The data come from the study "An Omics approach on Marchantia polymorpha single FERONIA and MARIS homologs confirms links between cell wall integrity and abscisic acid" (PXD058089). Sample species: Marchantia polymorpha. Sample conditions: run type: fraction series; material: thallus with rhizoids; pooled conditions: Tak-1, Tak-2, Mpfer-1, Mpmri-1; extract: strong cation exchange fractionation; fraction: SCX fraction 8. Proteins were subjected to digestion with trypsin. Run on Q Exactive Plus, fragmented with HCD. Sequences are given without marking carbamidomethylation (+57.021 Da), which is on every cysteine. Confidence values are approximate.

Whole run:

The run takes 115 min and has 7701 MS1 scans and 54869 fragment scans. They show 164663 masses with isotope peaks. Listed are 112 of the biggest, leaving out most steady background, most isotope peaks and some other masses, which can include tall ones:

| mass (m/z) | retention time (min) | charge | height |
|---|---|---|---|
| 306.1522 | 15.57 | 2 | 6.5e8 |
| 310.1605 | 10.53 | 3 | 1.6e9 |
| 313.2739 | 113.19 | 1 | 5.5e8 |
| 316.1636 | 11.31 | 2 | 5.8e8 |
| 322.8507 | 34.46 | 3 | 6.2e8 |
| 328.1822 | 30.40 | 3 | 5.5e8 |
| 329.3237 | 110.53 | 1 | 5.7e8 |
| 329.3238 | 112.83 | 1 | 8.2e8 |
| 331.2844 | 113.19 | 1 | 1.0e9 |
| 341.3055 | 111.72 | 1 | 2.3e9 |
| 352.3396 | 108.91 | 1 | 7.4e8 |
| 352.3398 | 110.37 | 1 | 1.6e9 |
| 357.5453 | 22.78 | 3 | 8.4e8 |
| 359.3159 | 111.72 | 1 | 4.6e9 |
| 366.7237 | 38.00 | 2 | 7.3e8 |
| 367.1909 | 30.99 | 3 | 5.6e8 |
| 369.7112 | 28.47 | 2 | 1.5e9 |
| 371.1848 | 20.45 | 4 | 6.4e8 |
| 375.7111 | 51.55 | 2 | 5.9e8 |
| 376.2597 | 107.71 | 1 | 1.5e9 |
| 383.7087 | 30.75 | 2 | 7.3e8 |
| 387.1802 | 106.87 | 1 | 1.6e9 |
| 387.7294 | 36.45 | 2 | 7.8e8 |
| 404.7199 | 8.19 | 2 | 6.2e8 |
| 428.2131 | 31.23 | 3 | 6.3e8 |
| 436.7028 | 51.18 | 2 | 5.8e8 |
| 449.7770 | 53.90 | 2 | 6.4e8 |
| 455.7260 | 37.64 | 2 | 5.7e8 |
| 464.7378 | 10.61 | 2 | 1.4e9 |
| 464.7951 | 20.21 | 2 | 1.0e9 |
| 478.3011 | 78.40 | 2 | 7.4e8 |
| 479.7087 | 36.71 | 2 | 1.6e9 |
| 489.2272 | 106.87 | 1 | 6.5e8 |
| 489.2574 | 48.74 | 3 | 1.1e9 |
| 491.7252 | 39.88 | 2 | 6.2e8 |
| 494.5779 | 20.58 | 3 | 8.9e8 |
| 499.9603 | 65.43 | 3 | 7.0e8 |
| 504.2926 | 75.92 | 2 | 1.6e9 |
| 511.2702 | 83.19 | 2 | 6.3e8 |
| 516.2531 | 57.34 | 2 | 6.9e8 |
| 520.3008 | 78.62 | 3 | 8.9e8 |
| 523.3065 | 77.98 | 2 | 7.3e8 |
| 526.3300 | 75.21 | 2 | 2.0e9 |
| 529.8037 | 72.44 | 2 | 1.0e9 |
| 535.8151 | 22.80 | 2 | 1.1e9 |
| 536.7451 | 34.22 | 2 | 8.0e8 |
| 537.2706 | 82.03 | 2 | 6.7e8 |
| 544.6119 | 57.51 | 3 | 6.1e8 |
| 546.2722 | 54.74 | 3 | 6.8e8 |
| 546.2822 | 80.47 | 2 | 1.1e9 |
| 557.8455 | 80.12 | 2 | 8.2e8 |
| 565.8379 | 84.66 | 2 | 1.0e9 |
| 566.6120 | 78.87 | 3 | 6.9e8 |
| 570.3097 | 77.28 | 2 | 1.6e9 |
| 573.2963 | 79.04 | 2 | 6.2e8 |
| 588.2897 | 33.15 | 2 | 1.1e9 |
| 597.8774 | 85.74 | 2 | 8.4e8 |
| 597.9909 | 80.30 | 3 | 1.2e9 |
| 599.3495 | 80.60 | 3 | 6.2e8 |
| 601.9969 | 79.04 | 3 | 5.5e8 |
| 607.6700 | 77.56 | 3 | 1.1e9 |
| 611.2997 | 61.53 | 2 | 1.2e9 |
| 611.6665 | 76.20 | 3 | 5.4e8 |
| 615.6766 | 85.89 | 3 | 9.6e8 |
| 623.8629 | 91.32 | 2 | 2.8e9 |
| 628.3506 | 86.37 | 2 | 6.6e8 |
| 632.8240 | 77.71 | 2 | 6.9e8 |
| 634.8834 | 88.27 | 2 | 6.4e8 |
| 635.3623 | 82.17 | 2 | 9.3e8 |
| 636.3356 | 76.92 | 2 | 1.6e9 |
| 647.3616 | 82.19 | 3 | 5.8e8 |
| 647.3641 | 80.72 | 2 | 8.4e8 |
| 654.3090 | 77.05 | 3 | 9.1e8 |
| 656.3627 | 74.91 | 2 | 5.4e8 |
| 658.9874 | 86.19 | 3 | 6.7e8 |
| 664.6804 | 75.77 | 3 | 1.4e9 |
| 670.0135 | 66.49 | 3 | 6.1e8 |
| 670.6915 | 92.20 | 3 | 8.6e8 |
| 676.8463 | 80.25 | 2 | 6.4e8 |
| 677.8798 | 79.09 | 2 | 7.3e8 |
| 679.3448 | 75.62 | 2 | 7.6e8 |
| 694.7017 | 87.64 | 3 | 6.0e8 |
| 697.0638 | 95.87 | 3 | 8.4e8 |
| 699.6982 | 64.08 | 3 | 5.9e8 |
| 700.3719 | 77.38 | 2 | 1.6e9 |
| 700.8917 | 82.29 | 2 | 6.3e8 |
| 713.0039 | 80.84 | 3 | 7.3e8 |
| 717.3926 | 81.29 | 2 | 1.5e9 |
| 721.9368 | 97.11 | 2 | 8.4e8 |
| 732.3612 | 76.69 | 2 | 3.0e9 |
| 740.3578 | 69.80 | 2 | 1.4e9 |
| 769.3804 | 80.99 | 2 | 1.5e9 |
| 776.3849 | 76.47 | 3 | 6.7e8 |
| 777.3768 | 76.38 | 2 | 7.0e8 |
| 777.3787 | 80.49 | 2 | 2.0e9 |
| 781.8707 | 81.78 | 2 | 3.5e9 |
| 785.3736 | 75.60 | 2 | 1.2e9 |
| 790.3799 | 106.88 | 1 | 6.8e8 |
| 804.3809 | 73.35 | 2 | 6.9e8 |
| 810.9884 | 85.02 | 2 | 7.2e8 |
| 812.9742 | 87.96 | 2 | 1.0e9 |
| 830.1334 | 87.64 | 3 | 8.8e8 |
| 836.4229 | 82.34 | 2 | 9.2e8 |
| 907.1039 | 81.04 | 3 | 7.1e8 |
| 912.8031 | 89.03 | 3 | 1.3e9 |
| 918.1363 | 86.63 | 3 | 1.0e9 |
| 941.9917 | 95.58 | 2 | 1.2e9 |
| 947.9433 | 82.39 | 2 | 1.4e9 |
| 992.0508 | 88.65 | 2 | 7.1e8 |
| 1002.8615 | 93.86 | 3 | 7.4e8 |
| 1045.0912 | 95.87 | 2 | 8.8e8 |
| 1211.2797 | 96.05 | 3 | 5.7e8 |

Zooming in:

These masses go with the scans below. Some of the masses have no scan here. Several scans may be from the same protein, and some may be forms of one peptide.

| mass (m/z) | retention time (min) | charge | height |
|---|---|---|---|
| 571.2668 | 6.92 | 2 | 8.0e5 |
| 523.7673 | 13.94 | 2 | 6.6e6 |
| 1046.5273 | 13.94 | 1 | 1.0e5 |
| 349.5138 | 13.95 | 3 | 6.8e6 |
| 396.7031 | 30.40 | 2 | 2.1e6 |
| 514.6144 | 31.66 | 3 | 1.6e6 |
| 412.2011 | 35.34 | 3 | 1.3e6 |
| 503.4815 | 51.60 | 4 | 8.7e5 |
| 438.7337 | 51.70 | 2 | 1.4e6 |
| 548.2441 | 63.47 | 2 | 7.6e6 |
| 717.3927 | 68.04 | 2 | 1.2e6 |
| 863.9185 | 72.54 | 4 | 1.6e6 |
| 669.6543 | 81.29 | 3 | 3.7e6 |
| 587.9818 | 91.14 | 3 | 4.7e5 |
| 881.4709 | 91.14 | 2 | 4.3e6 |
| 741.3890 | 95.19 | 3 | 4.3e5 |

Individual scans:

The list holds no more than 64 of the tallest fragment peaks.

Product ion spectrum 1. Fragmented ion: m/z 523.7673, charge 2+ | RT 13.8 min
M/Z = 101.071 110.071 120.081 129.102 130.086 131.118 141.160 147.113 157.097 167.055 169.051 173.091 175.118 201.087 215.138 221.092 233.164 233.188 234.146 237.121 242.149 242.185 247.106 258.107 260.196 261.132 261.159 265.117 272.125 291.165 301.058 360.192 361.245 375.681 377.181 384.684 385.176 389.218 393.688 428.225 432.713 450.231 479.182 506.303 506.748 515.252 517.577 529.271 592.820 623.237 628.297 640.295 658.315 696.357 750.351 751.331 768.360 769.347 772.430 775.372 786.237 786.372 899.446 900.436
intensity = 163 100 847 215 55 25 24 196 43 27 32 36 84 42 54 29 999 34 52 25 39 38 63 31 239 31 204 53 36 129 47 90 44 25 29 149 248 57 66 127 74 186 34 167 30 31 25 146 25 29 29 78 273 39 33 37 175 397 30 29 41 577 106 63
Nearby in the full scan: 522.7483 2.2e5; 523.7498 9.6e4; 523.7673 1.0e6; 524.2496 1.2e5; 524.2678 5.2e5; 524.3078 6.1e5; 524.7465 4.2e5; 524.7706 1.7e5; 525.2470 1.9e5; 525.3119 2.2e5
Call: FLQETHGSK (99%)
From: Phytoene dehydrogenase (AXG93_2255s1080, A0A176W9U0)
Ion assignments: 147.11 is y1, 234.15 is y2, 291.17 is y3, 428.23 is y4, 529.27 is y5, 658.32 is y6, 786.37 is y7, 393.69 is y7++, 899.45 is y8, 450.23 is y8++, 261.16 is b2, 389.22 is b3, 129.10 is y1-H2O, 130.09 is y1-NH3, 768.36 is y7-H2O, 769.35 is y7-NH3, 384.68 is y7-H2O++, 385.18 is y7-NH3++, 233.16 is a2, 515.25 is precursor-NH3++, 242.15 is int(LQ), 258.11 is int(QE), 101.07 is immonium Q, 110.07 is immonium H, 120.08 is immonium F

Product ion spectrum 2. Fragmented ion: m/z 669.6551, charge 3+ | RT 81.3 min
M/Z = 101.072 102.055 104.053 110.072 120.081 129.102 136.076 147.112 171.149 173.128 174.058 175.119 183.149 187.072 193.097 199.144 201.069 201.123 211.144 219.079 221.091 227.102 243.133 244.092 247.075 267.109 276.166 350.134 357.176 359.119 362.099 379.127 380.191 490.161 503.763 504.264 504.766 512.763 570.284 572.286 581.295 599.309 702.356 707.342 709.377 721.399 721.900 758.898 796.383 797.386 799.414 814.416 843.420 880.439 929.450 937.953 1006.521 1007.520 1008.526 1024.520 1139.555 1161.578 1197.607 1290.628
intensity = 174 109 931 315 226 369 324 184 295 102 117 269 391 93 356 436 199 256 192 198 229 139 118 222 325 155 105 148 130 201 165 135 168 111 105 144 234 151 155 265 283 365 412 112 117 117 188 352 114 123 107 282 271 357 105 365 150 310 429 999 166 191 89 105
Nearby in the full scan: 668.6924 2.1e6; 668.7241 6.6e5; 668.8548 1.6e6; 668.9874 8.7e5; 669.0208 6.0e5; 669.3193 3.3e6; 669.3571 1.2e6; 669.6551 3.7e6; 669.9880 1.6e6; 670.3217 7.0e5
Call: MDDQILEHPQNIFYSR as its M+1 isotope (99%)
From: DNA-directed RNA polymerase subunit (AXG93_4542s1070, A0A176W301)
Ion assignments: 175.12 is y1, 572.29 is y4, 799.41 is y6, 1024.52 is y8, 512.76 is y8++, 1161.58 is y9, 581.30 is y9++, 1290.63 is y10, 702.36 is y11++, 758.90 is y12++, 880.44 is y14++, 937.95 is y15++, 247.08 is b2, 362.10 is b3, 490.16 is b4, 503.76 is y8-H2O++, 814.42 is y13-NH3++, 929.45 is y15-NH3++, 219.08 is a2, 243.13 is int(LE), 244.09 is int(DQ), 267.11 is int(EH), 357.18 is int(DQI), 359.12 is int(DDQ), 380.19 is int(LEH), 101.07 is immonium Q, 102.06 is immonium E, 104.05 is immonium M, 110.07 is immonium H, 120.08 is immonium F, 136.08 is immonium Y, 504.26 is y8-H2O++ iso1

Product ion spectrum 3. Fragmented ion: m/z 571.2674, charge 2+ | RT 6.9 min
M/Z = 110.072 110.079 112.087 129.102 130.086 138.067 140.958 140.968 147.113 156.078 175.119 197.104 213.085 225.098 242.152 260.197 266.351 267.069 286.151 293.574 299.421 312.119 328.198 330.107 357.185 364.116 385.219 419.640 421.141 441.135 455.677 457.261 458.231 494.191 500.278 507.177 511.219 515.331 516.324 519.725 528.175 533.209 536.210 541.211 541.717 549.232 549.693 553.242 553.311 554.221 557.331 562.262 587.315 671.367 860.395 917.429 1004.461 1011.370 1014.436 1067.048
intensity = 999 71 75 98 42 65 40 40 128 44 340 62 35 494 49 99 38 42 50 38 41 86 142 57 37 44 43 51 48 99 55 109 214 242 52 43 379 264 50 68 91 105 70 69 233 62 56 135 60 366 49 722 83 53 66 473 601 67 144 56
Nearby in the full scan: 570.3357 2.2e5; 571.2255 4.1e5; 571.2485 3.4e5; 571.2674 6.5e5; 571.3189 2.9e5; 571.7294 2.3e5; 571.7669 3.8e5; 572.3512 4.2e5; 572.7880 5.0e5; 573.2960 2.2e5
Call: HSGSGESPVER (85%)
From: BEACH domain-containing protein (Mp_1g22060, A0AAF6ASZ3)
Ion assignments: 175.12 is y1, 500.28 is y4, 587.32 is y5, 917.43 is y9, 1004.46 is y10, 225.10 is b2, 286.15 is y2-H2O, 385.22 is y3-H2O, 197.10 is a2, 562.26 is precursor-H2O++, 110.07 is immonium H, 112.09 is immonium R-NH3

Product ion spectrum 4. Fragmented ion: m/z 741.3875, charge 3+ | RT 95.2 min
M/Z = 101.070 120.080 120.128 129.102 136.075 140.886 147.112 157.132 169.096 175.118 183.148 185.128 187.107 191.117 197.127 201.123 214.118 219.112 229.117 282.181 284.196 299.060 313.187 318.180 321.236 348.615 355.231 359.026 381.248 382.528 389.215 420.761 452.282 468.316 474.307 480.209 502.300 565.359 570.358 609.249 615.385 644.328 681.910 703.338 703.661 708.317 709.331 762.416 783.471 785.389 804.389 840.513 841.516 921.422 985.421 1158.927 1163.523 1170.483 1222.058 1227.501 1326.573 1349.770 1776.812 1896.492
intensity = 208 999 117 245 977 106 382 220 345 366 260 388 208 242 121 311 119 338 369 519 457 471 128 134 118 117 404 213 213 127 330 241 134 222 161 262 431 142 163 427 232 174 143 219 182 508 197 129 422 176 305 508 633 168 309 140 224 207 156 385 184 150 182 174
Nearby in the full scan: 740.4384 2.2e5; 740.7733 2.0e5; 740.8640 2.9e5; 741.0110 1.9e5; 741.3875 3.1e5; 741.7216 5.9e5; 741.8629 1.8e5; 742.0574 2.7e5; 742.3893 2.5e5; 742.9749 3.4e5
Call: FAIGLLPAIVGGQNYVEAM[Oxidation]DK (99%)
From: Phytoene dehydrogenase (AXG93_2255s1080, A0A176W9U0)
Ion assignments: 147.11 is y1, 480.21 is y4, 609.25 is y5, 708.32 is y6, 985.42 is y8, 1326.57 is y12, 804.39 is y15++, 219.11 is b2, 389.22 is b4, 502.30 is b5, 615.39 is b6, 783.47 is b8, 129.10 is y1-H2O, 921.42 is y8-CH4SO, 1163.52 is y11-CH4SO, 191.12 is a2, 474.31 is a5, 214.12 is int(VGG), 282.18 is int(LPA), 284.20 is int(IGL), 355.23 is int(AIGL), 381.25 is int(GLLP), 101.07 is immonium Q, 120.08 is immonium F, 136.08 is immonium Y

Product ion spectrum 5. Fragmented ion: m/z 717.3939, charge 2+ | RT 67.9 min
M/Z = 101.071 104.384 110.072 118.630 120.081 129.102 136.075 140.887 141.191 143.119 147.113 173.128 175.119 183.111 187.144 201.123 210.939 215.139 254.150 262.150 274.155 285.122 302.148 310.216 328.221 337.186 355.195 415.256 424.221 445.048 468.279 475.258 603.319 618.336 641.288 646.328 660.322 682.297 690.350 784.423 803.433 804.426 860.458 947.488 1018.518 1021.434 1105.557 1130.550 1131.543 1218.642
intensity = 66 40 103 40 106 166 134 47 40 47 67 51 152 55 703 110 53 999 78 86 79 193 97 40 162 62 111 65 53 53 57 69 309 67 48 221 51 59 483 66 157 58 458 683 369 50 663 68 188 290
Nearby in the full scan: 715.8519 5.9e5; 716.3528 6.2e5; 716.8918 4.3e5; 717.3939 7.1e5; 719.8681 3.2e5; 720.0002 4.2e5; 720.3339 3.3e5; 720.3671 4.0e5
Call: TLLSASGLSGANVSR as its M+1 isotope (99%)
From: DNA-directed RNA polymerase subunit (AXG93_4542s1070, A0A176W301)
Ion assignments: 175.12 is y1, 262.15 is y2, 475.26 is y4, 603.32 is y6, 690.35 is y7, 803.43 is y8, 860.46 is y9, 947.49 is y10, 1018.52 is y11, 1105.56 is y12, 1218.64 is y13, 215.14 is b2, 328.22 is b3, 415.26 is b4, 310.22 is b3-H2O, 468.28 is b5-H2O, 187.14 is a2, 173.13 is int(LS-CO), 183.11 is int(LS-H2O), 201.12 is int(LS)

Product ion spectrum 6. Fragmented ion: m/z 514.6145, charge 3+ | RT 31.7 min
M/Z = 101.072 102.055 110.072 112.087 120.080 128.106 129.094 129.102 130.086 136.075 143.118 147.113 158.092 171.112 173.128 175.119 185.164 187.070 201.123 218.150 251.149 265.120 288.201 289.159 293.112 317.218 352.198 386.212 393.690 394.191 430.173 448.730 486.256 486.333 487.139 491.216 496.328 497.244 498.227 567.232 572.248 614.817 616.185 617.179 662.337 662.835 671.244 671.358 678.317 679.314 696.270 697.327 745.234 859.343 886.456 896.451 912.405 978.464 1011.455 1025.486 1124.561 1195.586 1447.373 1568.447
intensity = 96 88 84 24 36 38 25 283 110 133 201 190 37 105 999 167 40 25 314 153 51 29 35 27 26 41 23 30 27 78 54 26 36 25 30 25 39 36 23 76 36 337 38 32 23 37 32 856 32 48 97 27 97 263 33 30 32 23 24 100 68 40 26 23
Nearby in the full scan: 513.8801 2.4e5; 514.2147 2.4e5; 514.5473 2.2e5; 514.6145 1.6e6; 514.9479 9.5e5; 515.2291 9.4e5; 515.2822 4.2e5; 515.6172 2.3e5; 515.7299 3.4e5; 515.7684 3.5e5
Call: TVIGERPSQQEVAK (90%)
From: BEACH domain-containing protein (Mp_1g22060, A0AAF6ASZ3)
Ion assignments: 147.11 is y1, 218.15 is y2, 317.22 is y3, 886.46 is y8, 614.82 is y11++, 671.36 is y12++, 201.12 is b2, 129.10 is y1-H2O, 130.09 is y1-NH3, 173.13 is a2, 143.12 is int(IG-CO), 171.11 is int(IG), 187.07 is int(GE), 101.07 is immonium Q, 102.06 is immonium E, 112.09 is immonium R-NH3

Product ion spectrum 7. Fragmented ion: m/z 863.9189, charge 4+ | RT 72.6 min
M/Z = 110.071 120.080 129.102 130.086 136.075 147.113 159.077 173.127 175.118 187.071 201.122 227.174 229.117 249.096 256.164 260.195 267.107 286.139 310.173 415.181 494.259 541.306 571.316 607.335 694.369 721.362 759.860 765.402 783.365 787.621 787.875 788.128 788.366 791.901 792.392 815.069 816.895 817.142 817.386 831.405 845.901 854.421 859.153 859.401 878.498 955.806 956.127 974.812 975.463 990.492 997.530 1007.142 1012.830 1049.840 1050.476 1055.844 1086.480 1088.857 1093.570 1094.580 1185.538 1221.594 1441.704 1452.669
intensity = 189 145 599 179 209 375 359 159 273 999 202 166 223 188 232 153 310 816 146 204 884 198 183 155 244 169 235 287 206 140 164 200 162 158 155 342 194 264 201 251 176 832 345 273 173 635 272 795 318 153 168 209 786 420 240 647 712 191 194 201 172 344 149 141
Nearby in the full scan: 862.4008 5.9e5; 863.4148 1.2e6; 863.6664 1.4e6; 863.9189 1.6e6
Call: DAVENGPSTHPGATHVEDEDGKLTNLASLPSYK as its M+3 isotope (80%); alternatively DAVEN[Deamidated]GPSTHPGATHVEDEDGKLTNLASLPSYK as its M+2 isotope (10%)
The 1 Da shift has two readings: isotope or deamidation.
From: DNA-directed RNA polymerase subunit (AXG93_4542s1070, A0A176W301)
Ion assignments for the leading candidate: 147.11 is y1, 310.17 is y2, 494.26 is y4, 607.34 is y5, 694.37 is y6, 765.40 is y7, 878.50 is y8, 1093.57 is y10, 1221.59 is y23++, 187.07 is b2, 286.14 is b3, 415.18 is b4, 129.10 is y1-H2O, 130.09 is y1-NH3, 1452.67 is y28-NH3++, 159.08 is a2, 110.07 is immonium H, 136.08 is immonium Y, 1094.58 is y10 iso1

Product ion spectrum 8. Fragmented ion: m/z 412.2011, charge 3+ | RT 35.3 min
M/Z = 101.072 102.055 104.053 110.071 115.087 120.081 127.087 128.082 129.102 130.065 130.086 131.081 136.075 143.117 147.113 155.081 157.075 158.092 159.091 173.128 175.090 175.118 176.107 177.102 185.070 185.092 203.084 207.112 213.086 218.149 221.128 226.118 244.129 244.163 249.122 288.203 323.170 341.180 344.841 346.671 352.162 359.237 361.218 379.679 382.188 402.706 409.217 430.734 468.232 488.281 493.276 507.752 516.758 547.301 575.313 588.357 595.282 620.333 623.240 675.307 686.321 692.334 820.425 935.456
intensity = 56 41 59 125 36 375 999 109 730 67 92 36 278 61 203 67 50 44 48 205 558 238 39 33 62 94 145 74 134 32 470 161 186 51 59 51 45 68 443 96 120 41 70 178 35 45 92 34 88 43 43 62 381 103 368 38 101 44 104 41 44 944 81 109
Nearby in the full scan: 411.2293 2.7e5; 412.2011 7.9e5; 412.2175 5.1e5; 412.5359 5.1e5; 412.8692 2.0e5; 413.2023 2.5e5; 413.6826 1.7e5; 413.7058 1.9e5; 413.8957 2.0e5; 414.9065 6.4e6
Call: AMPDKPGEFSR (99%)
From: Phytoene dehydrogenase (AXG93_2255s1080, A0A176W9U0)
Ion assignments: 175.12 is y1, 409.22 is y3, 595.28 is y5, 692.33 is y6, 346.67 is y6++, 820.43 is y7, 935.46 is y8, 468.23 is y8++, 516.76 is y9++, 344.84 is y9+++, 203.08 is b2, 158.09 is y1-NH3, 675.31 is y6-NH3, 507.75 is y9-H2O++, 175.09 is a2, 341.18 is int(PDK), 102.06 is immonium E, 104.05 is immonium M, 120.08 is immonium F

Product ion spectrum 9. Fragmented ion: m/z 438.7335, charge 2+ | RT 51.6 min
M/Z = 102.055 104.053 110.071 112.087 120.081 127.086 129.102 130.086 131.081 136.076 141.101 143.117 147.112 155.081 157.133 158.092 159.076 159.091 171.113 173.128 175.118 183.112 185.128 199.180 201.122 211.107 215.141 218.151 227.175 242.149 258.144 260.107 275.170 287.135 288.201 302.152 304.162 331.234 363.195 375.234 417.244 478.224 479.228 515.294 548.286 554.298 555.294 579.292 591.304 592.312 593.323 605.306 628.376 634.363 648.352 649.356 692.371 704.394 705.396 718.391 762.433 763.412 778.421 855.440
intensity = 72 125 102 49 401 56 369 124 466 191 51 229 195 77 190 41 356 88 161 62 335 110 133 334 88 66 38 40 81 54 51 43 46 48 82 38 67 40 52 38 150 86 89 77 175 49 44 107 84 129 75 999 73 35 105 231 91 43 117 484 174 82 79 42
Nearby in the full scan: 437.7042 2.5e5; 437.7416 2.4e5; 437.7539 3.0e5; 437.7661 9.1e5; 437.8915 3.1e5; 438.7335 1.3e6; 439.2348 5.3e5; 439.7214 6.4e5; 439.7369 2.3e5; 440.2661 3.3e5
Call: SALGMIER (99%)
From: DNA-directed RNA polymerase subunit (AXG93_4542s1070, A0A176W301)
Ion assignments: 175.12 is y1, 304.16 is y2, 417.24 is y3, 548.29 is y4, 605.31 is y5, 718.39 is y6, 159.08 is b2, 158.09 is y1-NH3, 287.14 is y2-NH3, 555.29 is b6-H2O, 131.08 is a2, 242.15 is int(ALG), 302.15 is int(LGM), 102.06 is immonium E, 104.05 is immonium M, 112.09 is immonium R-NH3

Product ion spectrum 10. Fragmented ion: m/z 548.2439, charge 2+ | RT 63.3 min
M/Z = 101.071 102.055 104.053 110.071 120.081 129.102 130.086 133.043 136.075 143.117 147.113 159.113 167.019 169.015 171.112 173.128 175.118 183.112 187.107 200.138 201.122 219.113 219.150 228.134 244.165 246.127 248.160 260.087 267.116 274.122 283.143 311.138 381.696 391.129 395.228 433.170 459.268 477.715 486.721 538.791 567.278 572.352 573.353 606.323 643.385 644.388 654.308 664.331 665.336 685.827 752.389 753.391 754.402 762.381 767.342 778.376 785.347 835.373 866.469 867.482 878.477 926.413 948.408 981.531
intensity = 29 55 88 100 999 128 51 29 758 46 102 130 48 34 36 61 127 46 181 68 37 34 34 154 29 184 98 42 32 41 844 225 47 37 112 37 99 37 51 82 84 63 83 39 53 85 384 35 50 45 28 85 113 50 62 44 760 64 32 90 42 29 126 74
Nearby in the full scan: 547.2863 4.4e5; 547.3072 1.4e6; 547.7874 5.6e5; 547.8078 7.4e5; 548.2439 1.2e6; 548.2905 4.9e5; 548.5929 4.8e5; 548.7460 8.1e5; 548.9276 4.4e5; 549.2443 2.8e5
Call: FYMSGDFTK (99%)
From: Phytoene dehydrogenase (AXG93_2255s1080, A0A176W9U0)
Ion assignments: 147.11 is y1, 248.16 is y2, 395.23 is y3, 567.28 is y5, 654.31 is y6, 785.35 is y7, 948.41 is y8, 311.14 is b2, 129.10 is y1-H2O, 130.09 is y1-NH3, 767.34 is y7-H2O, 283.14 is a2, 260.09 is int(SGD), 391.13 is int(MSGD), 104.05 is immonium M, 120.08 is immonium F, 136.08 is immonium Y

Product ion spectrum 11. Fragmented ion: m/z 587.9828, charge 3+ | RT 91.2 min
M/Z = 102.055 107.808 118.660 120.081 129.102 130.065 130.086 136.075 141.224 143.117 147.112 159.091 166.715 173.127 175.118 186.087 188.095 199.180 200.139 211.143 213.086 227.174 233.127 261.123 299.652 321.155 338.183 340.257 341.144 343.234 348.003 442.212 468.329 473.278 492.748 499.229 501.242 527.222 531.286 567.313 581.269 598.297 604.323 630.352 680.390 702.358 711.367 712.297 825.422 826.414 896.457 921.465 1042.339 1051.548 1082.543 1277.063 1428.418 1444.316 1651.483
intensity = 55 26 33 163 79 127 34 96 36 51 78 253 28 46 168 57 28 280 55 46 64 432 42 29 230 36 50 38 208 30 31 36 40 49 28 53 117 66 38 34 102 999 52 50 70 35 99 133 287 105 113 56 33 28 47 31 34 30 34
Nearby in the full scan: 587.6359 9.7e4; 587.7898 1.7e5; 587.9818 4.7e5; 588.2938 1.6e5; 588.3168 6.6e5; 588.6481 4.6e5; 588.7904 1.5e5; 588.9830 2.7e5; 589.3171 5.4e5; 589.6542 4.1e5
Call: LLIPDQWANIPYYR (99%)
From: Phytoene dehydrogenase (AXG93_2255s1080, A0A176W9U0)
Ion assignments: 175.12 is y1, 338.18 is y2, 501.24 is y3, 598.30 is y4, 299.65 is y4++, 825.42 is y6, 896.46 is y7, 1082.54 is y8, 227.17 is b2, 340.26 is b3, 680.39 is b6, 1051.55 is b9, 321.16 is y2-NH3, 581.27 is y4-NH3, 199.18 is a2, 186.09 is int(AN), 211.14 is int(IP), 213.09 is int(PD), 233.13 is int(PY-CO), 261.12 is int(PY), 341.14 is int(PDQ), 527.22 is int(PDQW), 712.30 is int(PDQWAN), 136.08 is immonium Y, 159.09 is immonium W

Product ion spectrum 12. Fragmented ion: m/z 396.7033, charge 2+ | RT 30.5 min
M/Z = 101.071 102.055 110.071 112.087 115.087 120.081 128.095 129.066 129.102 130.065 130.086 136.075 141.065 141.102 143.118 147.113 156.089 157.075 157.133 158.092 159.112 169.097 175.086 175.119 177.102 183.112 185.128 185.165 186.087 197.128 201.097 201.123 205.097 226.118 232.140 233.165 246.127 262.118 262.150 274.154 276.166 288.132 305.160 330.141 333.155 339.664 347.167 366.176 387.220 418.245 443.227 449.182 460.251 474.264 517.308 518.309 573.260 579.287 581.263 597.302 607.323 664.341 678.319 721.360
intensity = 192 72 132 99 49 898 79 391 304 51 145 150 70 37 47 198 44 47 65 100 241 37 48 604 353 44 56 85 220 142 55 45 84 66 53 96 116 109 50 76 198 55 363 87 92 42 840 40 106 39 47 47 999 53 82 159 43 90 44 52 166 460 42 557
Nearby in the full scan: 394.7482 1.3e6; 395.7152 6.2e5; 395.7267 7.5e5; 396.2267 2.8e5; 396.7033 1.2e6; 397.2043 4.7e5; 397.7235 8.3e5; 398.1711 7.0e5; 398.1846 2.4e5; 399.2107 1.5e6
Call: AGGFIGDR (99%)
From: DNA-directed RNA polymerase subunit (AXG93_4542s1070, A0A176W301)
Ion assignments: 175.12 is y1, 347.17 is y3, 460.25 is y4, 607.32 is y5, 664.34 is y6, 721.36 is y7, 129.07 is b2, 186.09 is b3, 333.16 is b4, 330.14 is y3-NH3, 443.23 is y4-NH3, 101.07 is a2, 158.09 is a3, 305.16 is a4, 177.10 is int(GF-CO), 205.10 is int(GF), 262.12 is int(GGF), 112.09 is immonium R-NH3, 120.08 is immonium F

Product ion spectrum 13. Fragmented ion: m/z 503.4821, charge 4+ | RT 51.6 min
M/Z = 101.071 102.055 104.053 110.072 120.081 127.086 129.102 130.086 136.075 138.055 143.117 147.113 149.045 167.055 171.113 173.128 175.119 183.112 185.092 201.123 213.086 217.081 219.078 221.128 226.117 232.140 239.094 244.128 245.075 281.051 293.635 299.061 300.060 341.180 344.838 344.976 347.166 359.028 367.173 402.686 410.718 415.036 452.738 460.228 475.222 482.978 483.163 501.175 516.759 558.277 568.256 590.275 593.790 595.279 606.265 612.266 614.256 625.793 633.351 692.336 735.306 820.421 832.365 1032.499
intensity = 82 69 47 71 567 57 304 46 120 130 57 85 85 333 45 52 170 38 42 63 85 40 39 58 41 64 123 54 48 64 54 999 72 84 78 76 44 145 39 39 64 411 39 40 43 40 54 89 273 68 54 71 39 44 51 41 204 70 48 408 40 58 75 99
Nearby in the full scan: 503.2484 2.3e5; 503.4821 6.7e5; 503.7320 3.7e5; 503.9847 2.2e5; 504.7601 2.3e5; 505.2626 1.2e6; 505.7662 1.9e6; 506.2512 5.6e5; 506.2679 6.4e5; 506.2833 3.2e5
Compared with scan 8, this peptide measures about 776.32 Da heavier. The peaks in common include that scan's y1, y5, y6, y7, y9++ and y9+++.
Call: EHSM[Oxidation]IFAM[Oxidation]PDKPGEFSR (99%)
From: Phytoene dehydrogenase (AXG93_2255s1080, A0A176W9U0)
Ion assignments: 175.12 is y1, 595.28 is y5, 692.34 is y6, 820.42 is y7, 410.72 is y7++, 1032.50 is y9, 516.76 is y9++, 344.84 is y9+++, 590.28 is y10++, 625.79 is y11++, 501.18 is b4, 614.26 is b5, 832.37 is b7, 558.28 is y10-CH4SO++, 593.79 is y11-CH4SO++, 483.16 is b4-H2O, 102.06 is a1, 341.18 is int(PDK), 104.05 is immonium M, 110.07 is immonium H, 120.08 is immonium F

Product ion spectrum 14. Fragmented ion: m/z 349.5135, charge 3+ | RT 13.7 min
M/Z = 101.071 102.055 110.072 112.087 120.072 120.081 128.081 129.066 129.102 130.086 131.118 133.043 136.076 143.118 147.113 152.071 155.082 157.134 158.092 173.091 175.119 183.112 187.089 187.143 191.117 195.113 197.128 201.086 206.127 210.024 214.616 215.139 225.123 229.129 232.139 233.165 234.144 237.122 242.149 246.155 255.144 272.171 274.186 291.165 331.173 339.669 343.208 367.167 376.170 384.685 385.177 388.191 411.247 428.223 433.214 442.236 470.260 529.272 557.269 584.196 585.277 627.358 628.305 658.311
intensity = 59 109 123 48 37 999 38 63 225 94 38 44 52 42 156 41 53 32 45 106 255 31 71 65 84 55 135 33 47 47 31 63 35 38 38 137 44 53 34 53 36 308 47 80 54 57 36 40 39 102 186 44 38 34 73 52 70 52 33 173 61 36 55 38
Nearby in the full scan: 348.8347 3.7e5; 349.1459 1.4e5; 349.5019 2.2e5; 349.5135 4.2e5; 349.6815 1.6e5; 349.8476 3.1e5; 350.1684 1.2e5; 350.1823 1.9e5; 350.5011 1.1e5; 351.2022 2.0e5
The same neutral mass as scan 1, at another charge and at about the same time. Shared peaks include scan 1's y1, y2, y3, y4, y5 and y6.
Call: FLQETHGSK (99%)
From: Phytoene dehydrogenase (AXG93_2255s1080, A0A176W9U0)
Ion assignments: 147.11 is y1, 234.14 is y2, 291.17 is y3, 428.22 is y4, 214.62 is y4++, 529.27 is y5, 658.31 is y6, 129.10 is y1-H2O, 130.09 is y1-NH3, 384.69 is y7-H2O++, 385.18 is y7-NH3++, 233.17 is a2, 101.07 is immonium Q, 102.06 is immonium E, 110.07 is immonium H, 120.08 is immonium F

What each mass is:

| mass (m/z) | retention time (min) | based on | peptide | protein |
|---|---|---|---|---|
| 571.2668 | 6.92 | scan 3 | HSGSGESPVER | BEACH domain-containing protein (A0AAF6ASZ3) |
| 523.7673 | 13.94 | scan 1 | FLQETHGSK | Phytoene dehydrogenase (A0A176W9U0) |
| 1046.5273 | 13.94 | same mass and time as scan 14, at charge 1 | FLQETHGSK | Phytoene dehydrogenase (A0A176W9U0) |
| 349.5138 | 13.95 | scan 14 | FLQETHGSK | Phytoene dehydrogenase (A0A176W9U0) |
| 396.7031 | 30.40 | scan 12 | AGGFIGDR | DNA-directed RNA polymerase subunit (A0A176W301) |
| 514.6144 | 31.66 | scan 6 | TVIGERPSQQEVAK | BEACH domain-containing protein (A0AAF6ASZ3) |
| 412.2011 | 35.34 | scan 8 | AMPDKPGEFSR | Phytoene dehydrogenase (A0A176W9U0) |
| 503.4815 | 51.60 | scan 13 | EHSM[Oxidation]IFAM[Oxidation]PDKPGEFSR | Phytoene dehydrogenase (A0A176W9U0) |
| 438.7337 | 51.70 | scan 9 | SALGMIER | DNA-directed RNA polymerase subunit (A0A176W301) |
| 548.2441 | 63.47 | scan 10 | FYMSGDFTK | Phytoene dehydrogenase (A0A176W9U0) |
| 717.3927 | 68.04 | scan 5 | TLLSASGLSGANVSR as its M+1 isotope | DNA-directed RNA polymerase subunit (A0A176W301) |
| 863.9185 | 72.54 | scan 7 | DAVENGPSTHPGATHVEDEDGKLTNLASLPSYK as its M+3 isotope (uncertain) | DNA-directed RNA polymerase subunit (A0A176W301) |
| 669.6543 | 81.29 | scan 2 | MDDQILEHPQNIFYSR as its M+1 isotope | DNA-directed RNA polymerase subunit (A0A176W301) |
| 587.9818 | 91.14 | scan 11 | LLIPDQWANIPYYR | Phytoene dehydrogenase (A0A176W9U0) |
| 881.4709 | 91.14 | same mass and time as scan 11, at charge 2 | LLIPDQWANIPYYR | Phytoene dehydrogenase (A0A176W9U0) |
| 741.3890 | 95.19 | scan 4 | FAIGLLPAIVGGQNYVEAM[Oxidation]DK | Phytoene dehydrogenase (A0A176W9U0) |

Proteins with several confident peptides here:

- Scans 1, 4, 8, 10, 11, 13 and 14: 6 peptides of Phytoene dehydrogenase (AXG93_2255s1080, A0A176W9U0). These scans cover residues 189-205, 237-257, 305-313, 384-397 and 530-538 of its 580 residues.
- Scans 2, 5, 7, 9 and 12: 5 peptides of DNA-directed RNA polymerase subunit (AXG93_4542s1070, A0A176W301). These scans cover residues 371-386, 507-539, 546-560, 712-719 and 1005-1012 of its 1698 residues.
- Scans 3 and 6: 2 peptides of BEACH domain-containing protein (Mp_1g22060, A0AAF6ASZ3). These scans cover residues 319-329 and 1692-1705 of its 3476 residues.